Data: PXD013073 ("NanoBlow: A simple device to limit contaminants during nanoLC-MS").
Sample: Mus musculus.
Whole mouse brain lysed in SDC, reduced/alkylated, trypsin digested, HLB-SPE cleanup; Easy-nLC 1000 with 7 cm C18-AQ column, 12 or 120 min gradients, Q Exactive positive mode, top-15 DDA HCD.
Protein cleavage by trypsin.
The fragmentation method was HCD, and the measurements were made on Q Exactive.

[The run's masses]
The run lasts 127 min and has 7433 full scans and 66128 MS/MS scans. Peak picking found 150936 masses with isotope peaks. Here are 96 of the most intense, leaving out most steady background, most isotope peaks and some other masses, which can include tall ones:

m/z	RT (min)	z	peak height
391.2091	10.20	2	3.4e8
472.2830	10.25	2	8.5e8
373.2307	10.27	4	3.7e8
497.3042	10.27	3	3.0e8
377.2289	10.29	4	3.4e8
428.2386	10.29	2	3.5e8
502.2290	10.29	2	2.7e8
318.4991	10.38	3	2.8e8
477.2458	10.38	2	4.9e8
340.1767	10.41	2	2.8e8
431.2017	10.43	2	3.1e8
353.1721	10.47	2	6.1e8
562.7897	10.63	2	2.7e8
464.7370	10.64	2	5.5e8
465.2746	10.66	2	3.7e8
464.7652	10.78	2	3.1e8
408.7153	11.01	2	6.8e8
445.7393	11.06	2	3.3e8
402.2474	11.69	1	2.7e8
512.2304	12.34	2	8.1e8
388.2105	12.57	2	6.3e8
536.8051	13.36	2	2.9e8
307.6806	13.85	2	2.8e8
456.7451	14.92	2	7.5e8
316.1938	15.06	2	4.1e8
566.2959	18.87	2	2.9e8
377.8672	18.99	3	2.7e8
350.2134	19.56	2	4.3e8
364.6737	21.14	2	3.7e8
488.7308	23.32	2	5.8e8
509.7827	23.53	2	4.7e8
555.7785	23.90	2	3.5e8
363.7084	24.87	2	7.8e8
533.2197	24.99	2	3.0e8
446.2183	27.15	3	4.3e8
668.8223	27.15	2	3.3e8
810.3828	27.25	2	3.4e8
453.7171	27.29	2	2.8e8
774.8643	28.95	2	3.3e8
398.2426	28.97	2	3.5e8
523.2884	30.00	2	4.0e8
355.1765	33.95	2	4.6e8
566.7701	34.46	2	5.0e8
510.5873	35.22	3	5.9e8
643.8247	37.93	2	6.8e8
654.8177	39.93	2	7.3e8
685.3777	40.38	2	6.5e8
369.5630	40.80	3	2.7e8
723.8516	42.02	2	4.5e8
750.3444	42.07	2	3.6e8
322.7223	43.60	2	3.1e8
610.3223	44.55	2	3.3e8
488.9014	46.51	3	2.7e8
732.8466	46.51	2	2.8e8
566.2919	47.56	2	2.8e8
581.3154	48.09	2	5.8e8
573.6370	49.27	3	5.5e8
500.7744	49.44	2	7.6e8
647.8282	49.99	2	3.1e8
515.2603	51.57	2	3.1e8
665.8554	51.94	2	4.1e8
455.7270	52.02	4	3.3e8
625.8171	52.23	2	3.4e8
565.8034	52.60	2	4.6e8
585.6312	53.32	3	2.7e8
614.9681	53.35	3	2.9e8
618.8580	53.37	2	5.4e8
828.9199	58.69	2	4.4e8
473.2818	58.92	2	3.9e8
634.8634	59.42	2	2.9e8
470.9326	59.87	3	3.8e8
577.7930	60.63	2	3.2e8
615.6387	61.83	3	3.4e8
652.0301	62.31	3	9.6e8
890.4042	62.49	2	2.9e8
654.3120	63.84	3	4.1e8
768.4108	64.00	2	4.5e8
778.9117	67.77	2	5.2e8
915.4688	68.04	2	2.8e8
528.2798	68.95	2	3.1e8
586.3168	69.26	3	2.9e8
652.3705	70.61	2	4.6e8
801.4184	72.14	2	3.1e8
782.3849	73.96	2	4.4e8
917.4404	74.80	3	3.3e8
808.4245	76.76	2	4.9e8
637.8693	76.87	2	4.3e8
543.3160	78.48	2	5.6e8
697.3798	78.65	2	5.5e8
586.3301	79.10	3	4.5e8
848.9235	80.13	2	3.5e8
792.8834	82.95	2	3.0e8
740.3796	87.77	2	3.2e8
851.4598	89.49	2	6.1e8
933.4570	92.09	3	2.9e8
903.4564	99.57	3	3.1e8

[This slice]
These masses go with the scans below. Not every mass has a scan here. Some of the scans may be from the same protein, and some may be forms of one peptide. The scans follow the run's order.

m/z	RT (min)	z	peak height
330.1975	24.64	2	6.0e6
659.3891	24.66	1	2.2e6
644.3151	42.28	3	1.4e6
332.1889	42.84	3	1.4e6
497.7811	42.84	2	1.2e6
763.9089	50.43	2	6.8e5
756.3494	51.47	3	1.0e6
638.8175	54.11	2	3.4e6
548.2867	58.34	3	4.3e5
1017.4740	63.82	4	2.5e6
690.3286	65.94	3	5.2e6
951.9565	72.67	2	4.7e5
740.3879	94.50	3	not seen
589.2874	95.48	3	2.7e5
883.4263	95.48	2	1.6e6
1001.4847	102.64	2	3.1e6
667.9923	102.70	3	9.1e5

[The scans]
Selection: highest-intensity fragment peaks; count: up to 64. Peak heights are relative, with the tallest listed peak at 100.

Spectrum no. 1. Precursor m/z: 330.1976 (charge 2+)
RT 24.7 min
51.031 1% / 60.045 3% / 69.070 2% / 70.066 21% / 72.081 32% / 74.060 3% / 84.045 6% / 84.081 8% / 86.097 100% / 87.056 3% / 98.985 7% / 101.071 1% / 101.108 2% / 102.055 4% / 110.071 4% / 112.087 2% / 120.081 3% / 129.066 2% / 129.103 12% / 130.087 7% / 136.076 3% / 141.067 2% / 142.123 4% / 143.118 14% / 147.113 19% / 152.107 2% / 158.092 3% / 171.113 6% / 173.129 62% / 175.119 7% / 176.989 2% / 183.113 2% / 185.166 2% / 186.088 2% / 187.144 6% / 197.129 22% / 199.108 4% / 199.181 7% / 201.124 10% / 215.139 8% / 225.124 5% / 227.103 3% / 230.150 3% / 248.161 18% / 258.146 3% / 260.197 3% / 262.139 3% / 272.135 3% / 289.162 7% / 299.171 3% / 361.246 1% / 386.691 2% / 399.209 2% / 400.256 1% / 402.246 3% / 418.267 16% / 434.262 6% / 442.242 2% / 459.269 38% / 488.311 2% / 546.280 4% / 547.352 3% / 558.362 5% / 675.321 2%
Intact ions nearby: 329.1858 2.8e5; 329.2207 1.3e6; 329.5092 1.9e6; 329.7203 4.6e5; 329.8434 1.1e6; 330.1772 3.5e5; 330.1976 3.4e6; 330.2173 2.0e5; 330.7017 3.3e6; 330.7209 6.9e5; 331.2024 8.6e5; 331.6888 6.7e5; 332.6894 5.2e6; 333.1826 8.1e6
Peptide call: SLGLGGR (95%)
Ion assignments: 60.045 -> a1+, 86.097 -> immonium L/I, 112.087 -> immonium R-NH3, 143.118 -> LG-CO internal, 158.092 -> y1-NH3+, 171.113 -> LG internal, 173.129 -> a2+, 175.119 -> y1+, 183.113 -> b2-H2O+, 201.124 -> b2+, 230.150 -> a3+, 258.146 -> b3+, 272.135 -> y3-NH3+, 289.162 -> y3+, 402.246 -> y4+, 442.242 -> y5-NH3+, 459.269 -> y5+

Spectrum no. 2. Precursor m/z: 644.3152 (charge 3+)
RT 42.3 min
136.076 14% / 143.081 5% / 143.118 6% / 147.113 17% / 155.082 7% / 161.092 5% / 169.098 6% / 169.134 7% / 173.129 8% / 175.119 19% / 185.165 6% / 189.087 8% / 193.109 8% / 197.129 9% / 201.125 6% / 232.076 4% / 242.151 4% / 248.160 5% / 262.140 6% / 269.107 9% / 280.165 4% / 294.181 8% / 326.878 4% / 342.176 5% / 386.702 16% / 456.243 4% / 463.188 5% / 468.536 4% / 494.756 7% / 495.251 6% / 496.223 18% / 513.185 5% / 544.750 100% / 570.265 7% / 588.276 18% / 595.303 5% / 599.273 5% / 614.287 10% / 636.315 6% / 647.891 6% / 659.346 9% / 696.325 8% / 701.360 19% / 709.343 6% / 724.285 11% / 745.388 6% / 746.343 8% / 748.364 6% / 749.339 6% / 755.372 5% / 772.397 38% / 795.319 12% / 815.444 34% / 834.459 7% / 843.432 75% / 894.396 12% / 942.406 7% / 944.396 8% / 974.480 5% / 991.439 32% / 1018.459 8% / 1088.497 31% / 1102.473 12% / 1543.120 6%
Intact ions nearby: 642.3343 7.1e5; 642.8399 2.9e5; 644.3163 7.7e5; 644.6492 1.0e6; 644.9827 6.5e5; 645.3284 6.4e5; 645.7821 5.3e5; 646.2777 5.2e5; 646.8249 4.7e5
Peptide call: RQSESIAAPPVASEDMDK (99%)
Ion assignments: 143.081 -> AA internal, 147.113 -> y1+, 169.098 -> AP internal, 169.134 -> PV-CO internal, 173.129 -> SI-CO internal, 197.129 -> PV internal, 201.125 -> SI internal, 262.140 -> y2+, 294.181 -> PPV internal, 342.176 -> b6-H2O++, 386.702 -> b7++, 496.223 -> y9++, 544.750 -> y10++, 570.265 -> b5-H2O+, 588.276 -> b5+, 701.360 -> b6+, 724.285 -> y6+, 755.372 -> b7-NH3+, 772.397 -> b7+, 795.319 -> y7+, 815.444 -> a8+, 843.432 -> b8+, 894.396 -> y8+, 991.439 -> y9+, 1088.497 -> y10+

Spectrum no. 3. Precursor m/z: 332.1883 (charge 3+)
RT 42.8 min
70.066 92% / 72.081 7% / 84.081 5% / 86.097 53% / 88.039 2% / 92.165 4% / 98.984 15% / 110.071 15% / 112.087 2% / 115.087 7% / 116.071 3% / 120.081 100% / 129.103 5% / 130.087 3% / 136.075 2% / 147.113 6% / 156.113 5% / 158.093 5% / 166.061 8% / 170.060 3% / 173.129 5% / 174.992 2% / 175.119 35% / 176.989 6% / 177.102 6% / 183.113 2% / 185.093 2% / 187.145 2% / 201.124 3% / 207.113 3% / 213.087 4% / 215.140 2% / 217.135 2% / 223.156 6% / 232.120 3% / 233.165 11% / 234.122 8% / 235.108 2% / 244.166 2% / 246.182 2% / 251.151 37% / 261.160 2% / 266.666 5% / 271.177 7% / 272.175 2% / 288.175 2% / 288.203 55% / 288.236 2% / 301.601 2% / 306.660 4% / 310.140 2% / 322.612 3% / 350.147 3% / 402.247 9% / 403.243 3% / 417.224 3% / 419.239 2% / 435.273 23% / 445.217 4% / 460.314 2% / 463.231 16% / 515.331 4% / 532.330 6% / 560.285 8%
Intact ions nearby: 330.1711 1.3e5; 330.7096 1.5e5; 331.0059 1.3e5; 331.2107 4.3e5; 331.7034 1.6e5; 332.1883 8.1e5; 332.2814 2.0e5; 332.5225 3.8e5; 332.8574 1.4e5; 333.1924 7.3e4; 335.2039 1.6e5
Peptide call: LHPDPFLR (99%)
Ion assignments: 70.066 -> immonium P, 86.097 -> immonium L/I, 88.039 -> immonium D, 110.071 -> immonium H, 112.087 -> immonium R-NH3, 120.081 -> immonium F, 158.093 -> y1-NH3+, 175.119 -> y1+, 185.093 -> PD-CO internal, 213.087 -> PD internal, 223.156 -> a2+, 232.120 -> b4++, 233.165 -> FL-CO internal, 251.151 -> b2+, 261.160 -> FL internal, 266.666 -> y4++, 271.177 -> y2-NH3+, 288.203 -> y2+, 310.140 -> PDP internal, 350.147 -> HPD internal, 435.273 -> y3+, 445.217 -> b4-H2O+, 463.231 -> b4+, 532.330 -> y4+, 560.285 -> b5+

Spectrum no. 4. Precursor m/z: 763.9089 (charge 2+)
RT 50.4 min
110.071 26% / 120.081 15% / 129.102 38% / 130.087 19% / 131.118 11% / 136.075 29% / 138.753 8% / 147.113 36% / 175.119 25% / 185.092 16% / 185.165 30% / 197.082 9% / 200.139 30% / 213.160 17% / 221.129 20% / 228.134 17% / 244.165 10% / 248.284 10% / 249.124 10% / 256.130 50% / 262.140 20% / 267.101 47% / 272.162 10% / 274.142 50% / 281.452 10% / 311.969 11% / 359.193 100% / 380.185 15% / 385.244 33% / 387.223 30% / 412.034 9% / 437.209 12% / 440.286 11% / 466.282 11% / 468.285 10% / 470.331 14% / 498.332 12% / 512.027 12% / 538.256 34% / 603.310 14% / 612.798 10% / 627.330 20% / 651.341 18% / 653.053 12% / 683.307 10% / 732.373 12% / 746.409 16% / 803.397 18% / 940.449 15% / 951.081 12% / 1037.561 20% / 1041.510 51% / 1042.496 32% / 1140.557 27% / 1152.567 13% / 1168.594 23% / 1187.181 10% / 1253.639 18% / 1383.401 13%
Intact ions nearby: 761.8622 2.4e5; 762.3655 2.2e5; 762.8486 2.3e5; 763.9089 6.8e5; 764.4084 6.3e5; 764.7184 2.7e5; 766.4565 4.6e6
Peptide call: SSVLVTHAELMPDK (99%)
Ion assignments: 110.071 -> immonium H, 129.102 -> y1-H2O+, 130.087 -> y1-NH3+, 147.113 -> y1+, 185.165 -> VL-CO internal, 213.160 -> VL internal, 256.130 -> b3-H2O+, 262.140 -> y2+, 274.142 -> b3+, 359.193 -> y3+, 387.223 -> b4+, 468.285 -> b5-H2O+, 603.310 -> y5+, 627.330 -> y11++, 732.373 -> y6+, 803.397 -> y7+, 940.449 -> y8+, 1037.561 -> b10+, 1041.510 -> y9+, 1140.557 -> y10+, 1168.594 -> b11+, 1253.639 -> y11+

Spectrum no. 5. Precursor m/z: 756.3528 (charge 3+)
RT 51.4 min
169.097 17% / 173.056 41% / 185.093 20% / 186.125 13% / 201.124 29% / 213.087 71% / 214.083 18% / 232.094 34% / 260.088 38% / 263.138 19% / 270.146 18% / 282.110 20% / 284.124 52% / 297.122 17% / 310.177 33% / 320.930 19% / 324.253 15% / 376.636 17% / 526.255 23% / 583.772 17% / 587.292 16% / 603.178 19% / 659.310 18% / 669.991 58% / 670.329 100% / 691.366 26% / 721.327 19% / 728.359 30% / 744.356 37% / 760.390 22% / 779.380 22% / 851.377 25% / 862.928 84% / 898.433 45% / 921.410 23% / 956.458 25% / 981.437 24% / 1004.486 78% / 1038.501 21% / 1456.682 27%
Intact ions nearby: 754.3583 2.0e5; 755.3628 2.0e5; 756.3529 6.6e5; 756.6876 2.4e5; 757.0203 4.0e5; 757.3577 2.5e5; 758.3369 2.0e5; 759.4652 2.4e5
Peptide call: DGSPDAPATPEKEEVAFSEYK (90%)
Ion assignments: 173.056 -> b2+, 232.094 -> a3+, 260.088 -> b3+, 270.146 -> PAT internal, 284.124 -> PDA internal, 310.177 -> y2+, 526.255 -> y4+, 583.772 -> b12++, 669.991 -> y18+++, 670.329 -> y18+++ iso1, 728.359 -> y12++, 744.356 -> y6+, 862.928 -> y15++, 898.433 -> y16++, 1004.486 -> y18++

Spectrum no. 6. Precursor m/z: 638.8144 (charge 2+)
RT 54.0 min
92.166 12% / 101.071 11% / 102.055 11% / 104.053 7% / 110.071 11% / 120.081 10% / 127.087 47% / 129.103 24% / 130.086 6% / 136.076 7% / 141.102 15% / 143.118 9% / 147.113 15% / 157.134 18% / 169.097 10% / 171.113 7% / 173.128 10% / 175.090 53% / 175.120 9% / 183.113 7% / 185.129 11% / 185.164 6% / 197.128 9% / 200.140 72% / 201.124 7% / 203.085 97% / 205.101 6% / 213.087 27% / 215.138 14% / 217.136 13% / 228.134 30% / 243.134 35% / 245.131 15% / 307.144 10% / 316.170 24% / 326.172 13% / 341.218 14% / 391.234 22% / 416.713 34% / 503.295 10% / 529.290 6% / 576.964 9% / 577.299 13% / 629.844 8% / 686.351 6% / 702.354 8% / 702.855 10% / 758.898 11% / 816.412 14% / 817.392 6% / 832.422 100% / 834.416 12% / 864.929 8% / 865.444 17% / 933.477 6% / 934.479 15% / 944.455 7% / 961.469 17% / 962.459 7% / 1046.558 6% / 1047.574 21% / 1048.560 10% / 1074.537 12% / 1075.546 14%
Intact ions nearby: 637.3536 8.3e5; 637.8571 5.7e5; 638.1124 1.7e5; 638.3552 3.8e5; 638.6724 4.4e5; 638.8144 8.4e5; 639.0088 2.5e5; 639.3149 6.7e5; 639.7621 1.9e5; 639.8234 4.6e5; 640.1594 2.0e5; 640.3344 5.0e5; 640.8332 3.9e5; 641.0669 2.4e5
Peptide call: AMLEPENTPFK (99%)
Ion assignments: 102.055 -> immonium E, 104.053 -> immonium M, 120.081 -> immonium F, 129.103 -> y1-H2O+, 130.086 -> y1-NH3+, 147.113 -> y1+, 175.090 -> a2+, 203.085 -> b2+, 316.170 -> b3+, 391.234 -> y3+, 416.713 -> y7++, 832.422 -> y7+, 961.469 -> y8+, 1074.537 -> y9+, 1075.546 -> y9+ iso1

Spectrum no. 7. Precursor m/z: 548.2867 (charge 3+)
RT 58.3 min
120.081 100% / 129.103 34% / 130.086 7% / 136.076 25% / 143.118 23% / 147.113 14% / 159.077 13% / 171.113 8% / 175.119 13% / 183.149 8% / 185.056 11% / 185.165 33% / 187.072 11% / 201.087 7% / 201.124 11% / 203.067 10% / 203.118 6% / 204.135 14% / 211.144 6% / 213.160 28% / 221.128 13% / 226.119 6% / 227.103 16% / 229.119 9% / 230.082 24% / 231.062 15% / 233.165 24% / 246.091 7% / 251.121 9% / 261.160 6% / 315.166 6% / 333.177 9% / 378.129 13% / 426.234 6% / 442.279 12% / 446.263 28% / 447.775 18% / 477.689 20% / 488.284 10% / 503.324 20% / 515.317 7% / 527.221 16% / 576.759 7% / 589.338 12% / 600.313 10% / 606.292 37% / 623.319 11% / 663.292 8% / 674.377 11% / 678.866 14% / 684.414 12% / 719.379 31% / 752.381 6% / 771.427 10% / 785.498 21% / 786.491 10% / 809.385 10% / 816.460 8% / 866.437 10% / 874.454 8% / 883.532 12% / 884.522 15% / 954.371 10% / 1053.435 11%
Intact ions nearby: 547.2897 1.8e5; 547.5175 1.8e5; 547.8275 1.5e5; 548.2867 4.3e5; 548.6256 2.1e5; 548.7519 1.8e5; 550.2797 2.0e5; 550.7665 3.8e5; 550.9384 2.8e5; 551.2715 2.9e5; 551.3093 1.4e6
Peptide call: GLSSVPEVAEVEPTTK (90%)
Ion assignments: 129.103 -> y1-H2O+, 130.086 -> y1-NH3+, 143.118 -> a2+, 147.113 -> y1+, 171.113 -> b2+, 426.234 -> b5-H2O+, 446.263 -> y4+, 600.313 -> y11++, 674.377 -> y6+, 874.454 -> y8+
Further peaks fit a co-eluting peptide: DDFLC[Carbamidomethyl]LEGK, 2+, precursor 548.75. Ions: 204.135 -> y2+, 231.062 -> b2+, 333.177 -> y3+, 378.129 -> b3+, 606.292 -> y5+, 719.379 -> y6+

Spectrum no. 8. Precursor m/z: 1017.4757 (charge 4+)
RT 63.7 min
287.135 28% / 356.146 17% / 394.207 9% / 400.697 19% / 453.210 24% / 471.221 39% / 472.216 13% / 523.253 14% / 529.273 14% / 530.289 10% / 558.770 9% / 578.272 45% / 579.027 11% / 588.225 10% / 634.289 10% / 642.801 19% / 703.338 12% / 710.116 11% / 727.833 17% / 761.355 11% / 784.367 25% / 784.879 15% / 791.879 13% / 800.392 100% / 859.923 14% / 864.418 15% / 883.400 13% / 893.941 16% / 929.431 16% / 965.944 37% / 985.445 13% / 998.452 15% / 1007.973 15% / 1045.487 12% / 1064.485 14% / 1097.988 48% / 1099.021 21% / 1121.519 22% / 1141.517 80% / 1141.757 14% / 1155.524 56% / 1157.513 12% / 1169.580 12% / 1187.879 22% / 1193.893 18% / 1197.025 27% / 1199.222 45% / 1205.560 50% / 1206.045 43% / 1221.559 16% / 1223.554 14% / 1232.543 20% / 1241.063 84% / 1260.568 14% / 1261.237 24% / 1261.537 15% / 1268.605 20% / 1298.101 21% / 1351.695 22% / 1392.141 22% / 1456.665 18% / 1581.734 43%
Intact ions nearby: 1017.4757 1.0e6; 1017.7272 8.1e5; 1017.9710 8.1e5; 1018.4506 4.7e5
Peptide call: ASQPSPPAQEAGYSTLAQSYTPDHPSELPEEPSSPQER selected as M+1 (75%); alternatively ASQPSPPAQEAGYSTLAQ[Deamidated]SYTPDHPSELPEEPSSPQER (10%)
The extra dalton could be deamidation or an isotope peak.
Ion assignments (top candidate): 287.135 -> b3+, 356.146 -> PEE internal, 394.207 -> PPAQ internal, 400.697 -> y7++, 453.210 -> b5-H2O+, 471.221 -> b5+, 523.253 -> PPAQE internal, 529.273 -> y4+, 578.272 -> y10++, 703.338 -> y6+, 761.355 -> y20+++, 800.392 -> y7+, 864.418 -> b9+, 929.431 -> y8+, 965.944 -> y17++, 1064.485 -> b11+, 1097.988 -> y19++, 1121.519 -> b12+, 1141.517 -> y20++, 1155.524 -> y10+, 1197.025 -> y21-NH3++, 1199.222 -> y33+++, 1205.560 -> y21++, 1232.543 -> y22-NH3++, 1241.063 -> y22++, 1260.568 -> y35+++, 1268.605 -> y11+, 1581.734 -> y14+

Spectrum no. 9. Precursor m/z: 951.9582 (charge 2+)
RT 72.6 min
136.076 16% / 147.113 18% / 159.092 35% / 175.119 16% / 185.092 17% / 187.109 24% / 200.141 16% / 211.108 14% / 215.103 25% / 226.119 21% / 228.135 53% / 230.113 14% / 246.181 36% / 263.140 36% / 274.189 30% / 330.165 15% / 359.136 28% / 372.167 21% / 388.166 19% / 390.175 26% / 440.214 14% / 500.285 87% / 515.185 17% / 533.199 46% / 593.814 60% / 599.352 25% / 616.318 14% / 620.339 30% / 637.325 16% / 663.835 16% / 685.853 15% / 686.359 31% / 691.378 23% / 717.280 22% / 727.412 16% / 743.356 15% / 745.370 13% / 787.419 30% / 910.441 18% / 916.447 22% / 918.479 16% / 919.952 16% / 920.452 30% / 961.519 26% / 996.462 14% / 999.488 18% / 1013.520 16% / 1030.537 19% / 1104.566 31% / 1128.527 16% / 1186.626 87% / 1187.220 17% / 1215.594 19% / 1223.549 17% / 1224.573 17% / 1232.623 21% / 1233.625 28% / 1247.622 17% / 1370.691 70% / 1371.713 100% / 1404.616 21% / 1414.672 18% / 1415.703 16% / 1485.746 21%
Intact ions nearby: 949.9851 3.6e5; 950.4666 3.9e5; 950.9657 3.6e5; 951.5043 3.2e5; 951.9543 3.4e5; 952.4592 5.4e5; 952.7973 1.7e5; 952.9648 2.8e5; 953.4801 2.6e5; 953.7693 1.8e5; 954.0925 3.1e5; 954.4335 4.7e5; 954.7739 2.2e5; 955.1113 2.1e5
Peptide call: SSGWDPSPGASFQVPEVR (99%)
Ion assignments: 159.092 -> immonium W, 175.119 -> y1+, 226.119 -> PGA internal, 274.189 -> y2+, 359.136 -> GWD internal, 500.285 -> y4+, 515.185 -> b5-H2O+, 533.199 -> b5+, 593.814 -> y11++, 599.352 -> y5+, 637.325 -> y12++, 685.853 -> y13++, 717.280 -> b7+, 727.412 -> y6+, 743.356 -> y14++, 961.519 -> y8+, 1186.626 -> y11+, 1370.691 -> y13+, 1485.746 -> y14+

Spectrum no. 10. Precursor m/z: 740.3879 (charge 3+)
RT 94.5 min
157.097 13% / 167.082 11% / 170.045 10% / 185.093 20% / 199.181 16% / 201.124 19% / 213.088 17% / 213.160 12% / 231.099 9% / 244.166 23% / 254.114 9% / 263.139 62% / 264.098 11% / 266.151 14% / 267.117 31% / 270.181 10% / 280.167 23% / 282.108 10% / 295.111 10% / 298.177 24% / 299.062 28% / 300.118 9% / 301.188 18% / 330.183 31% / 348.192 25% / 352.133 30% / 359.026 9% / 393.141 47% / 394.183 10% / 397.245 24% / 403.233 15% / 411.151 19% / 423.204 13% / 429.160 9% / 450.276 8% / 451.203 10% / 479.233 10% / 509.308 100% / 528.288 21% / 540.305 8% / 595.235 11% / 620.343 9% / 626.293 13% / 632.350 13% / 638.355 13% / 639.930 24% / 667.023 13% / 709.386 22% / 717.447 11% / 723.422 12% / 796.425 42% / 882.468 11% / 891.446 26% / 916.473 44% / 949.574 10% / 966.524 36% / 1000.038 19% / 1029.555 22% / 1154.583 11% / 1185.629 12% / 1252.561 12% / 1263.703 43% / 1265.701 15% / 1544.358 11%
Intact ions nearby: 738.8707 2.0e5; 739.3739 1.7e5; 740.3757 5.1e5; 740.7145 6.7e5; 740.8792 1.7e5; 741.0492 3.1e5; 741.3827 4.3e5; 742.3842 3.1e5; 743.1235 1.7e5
Peptide call: [Gln->pyro-Glu]-QSTEPSIVMPSIGLSAEPPAPK (90%)
Ion assignments: 244.166 -> y2+, 266.151 -> PPA internal, 282.108 -> b3-H2O+, 298.177 -> y3-NH3+, 300.118 -> b3+, 397.245 -> PSIV internal, 411.151 -> b4-H2O+, 429.160 -> b4+, 509.308 -> y5+, 528.288 -> PSIVM internal, 540.305 -> y11++, 595.235 -> b6-H2O+, 620.343 -> y6-H2O+, 632.350 -> y13++, 638.355 -> y6+, 709.386 -> y7+, 796.425 -> y8+, 966.524 -> y10+, 1263.703 -> y13+

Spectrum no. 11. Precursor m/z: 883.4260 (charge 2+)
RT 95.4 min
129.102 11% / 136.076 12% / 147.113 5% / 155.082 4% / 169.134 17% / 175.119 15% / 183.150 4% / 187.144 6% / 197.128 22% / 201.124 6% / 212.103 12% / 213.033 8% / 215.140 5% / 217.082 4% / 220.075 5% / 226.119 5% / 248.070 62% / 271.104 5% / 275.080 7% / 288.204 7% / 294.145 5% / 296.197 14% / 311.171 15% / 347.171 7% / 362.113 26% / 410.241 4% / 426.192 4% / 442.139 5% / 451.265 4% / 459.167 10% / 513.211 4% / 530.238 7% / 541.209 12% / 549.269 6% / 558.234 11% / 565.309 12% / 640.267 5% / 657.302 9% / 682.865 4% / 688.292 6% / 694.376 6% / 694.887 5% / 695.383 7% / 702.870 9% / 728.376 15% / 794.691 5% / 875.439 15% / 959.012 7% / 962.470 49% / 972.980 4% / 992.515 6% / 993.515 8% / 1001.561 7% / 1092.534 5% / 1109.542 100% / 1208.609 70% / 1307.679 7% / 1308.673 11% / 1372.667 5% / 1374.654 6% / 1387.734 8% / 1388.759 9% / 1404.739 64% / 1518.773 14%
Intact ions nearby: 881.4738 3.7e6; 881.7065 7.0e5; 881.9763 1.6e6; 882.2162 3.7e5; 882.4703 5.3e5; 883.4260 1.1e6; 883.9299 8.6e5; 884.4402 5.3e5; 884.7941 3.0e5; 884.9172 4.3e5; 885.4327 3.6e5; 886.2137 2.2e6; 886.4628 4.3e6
Peptide call: SC[Carbamidomethyl]NPVVFSFYNYLR (99%)
Ion assignments: 136.076 -> immonium Y, 169.134 -> PV-CO internal, 175.119 -> y1+, 197.128 -> PV internal, 212.103 -> NP internal, 220.075 -> a2+, 248.070 -> b2+, 275.080 -> C[Carbamidomethyl]N internal, 288.204 -> y2+, 296.197 -> PVV internal, 311.171 -> NPV internal, 362.113 -> b3+, 410.241 -> NPVV internal, 442.139 -> b4-NH3+, 451.265 -> y3+, 459.167 -> b4+, 530.238 -> a5+, 541.209 -> b5-NH3+, 558.234 -> b5+, 565.309 -> y4+, 657.302 -> b6+, 702.870 -> y11++, 728.376 -> y5+, 875.439 -> y6+, 962.470 -> y7+, 1109.542 -> y8+, 1208.609 -> y9+, 1307.679 -> y10+, 1308.673 -> y10+ iso1, 1404.739 -> y11+, 1518.773 -> y12+

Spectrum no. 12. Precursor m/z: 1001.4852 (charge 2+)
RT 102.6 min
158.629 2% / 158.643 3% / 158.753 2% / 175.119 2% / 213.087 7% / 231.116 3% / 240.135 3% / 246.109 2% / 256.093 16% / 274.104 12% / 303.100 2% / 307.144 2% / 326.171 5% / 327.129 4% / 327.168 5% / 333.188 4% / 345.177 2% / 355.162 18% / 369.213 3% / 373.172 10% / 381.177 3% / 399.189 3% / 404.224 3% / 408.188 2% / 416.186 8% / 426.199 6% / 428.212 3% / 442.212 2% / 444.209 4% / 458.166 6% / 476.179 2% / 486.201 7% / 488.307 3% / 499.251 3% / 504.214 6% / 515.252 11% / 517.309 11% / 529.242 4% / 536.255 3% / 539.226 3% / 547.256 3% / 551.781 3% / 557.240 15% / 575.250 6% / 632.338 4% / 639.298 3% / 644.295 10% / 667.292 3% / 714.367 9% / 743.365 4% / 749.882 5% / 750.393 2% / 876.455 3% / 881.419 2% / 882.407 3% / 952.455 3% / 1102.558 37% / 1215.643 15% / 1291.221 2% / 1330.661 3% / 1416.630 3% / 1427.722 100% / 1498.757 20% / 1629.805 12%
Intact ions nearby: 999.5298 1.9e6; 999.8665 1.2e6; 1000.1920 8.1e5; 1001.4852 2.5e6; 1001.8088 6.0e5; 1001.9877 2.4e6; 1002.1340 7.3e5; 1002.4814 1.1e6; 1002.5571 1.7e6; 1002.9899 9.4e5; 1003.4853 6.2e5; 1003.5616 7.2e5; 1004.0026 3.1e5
Peptide call: N[Deamidated]GTVMAPDLPEMLDLAGTR (98%)
Ion assignments: 175.119 -> y1+, 213.087 -> PD internal, 231.116 -> VM internal, 246.109 -> a3+, 256.093 -> b3-H2O+, 274.104 -> b3+, 326.171 -> PDL internal, 333.188 -> y3+, 345.177 -> a4+, 355.162 -> b4-H2O+, 373.172 -> b4+, 404.224 -> y4+, 486.201 -> b5-H2O+, 504.214 -> b5+, 517.309 -> y5+, 547.256 -> a6+, 551.781 -> y10++, 557.240 -> b6-H2O+, 575.250 -> b6+, 632.338 -> y6+, 714.367 -> y13++, 749.882 -> y14++, 876.455 -> y8+, 882.407 -> b9-H2O+, 1102.558 -> y10+, 1215.643 -> y11+, 1330.661 -> y12+, 1427.722 -> y13+, 1498.757 -> y14+, 1629.805 -> y15+

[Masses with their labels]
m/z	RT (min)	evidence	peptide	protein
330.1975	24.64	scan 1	SLGLGGR	Map2
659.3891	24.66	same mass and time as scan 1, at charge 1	SLGLGGR	Map2
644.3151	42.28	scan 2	RQSESIAAPPVASEDMDK	Dmxl2
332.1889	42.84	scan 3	LHPDPFLR	Dmxl2
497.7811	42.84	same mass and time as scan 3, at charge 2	LHPDPFLR	Dmxl2
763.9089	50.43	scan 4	SSVLVTHAELMPDK	Dmxl2
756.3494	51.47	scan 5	DGSPDAPATPEKEEVAFSEYK	Map2
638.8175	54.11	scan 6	AMLEPENTPFK	Dmxl2
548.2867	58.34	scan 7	GLSSVPEVAEVEPTTK	Map2
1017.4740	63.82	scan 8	ASQPSPPAQEAGYSTLAQSYTPDHPSELPEEPSSPQER selected as M+1 (uncertain)	Map2
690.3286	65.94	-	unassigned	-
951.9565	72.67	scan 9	SSGWDPSPGASFQVPEVR	Map6d1
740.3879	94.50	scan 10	[Gln->pyro-Glu]-QSTEPSIVMPSIGLSAEPPAPK	Map2
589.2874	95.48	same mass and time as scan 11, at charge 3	SC[Carbamidomethyl]NPVVFSFYNYLR	Dmxl2
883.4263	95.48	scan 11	SC[Carbamidomethyl]NPVVFSFYNYLR	Dmxl2
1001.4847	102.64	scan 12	N[Deamidated]GTVMAPDLPEMLDLAGTR	Map2
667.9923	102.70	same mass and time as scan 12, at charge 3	N[Deamidated]GTVMAPDLPEMLDLAGTR	Map2

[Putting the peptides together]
- Scans 1, 5, 7, 8, 10 and 12: 6 peptides of Microtubule-associated protein 2 (Map2, P20357). These scans cover residues 237-258, 622-659, 687-693, 800-818, 1020-1035 and 1350-1370 of its 1828 residues.
- Scans 2, 3, 4, 6 and 11: 5 peptides of DmX-like protein 2 (Dmxl2, Q8BPN8). These scans cover residues 325-338, 1790-1797, 1831-1844, 2392-2409 and 2588-2598 of its 3032 residues.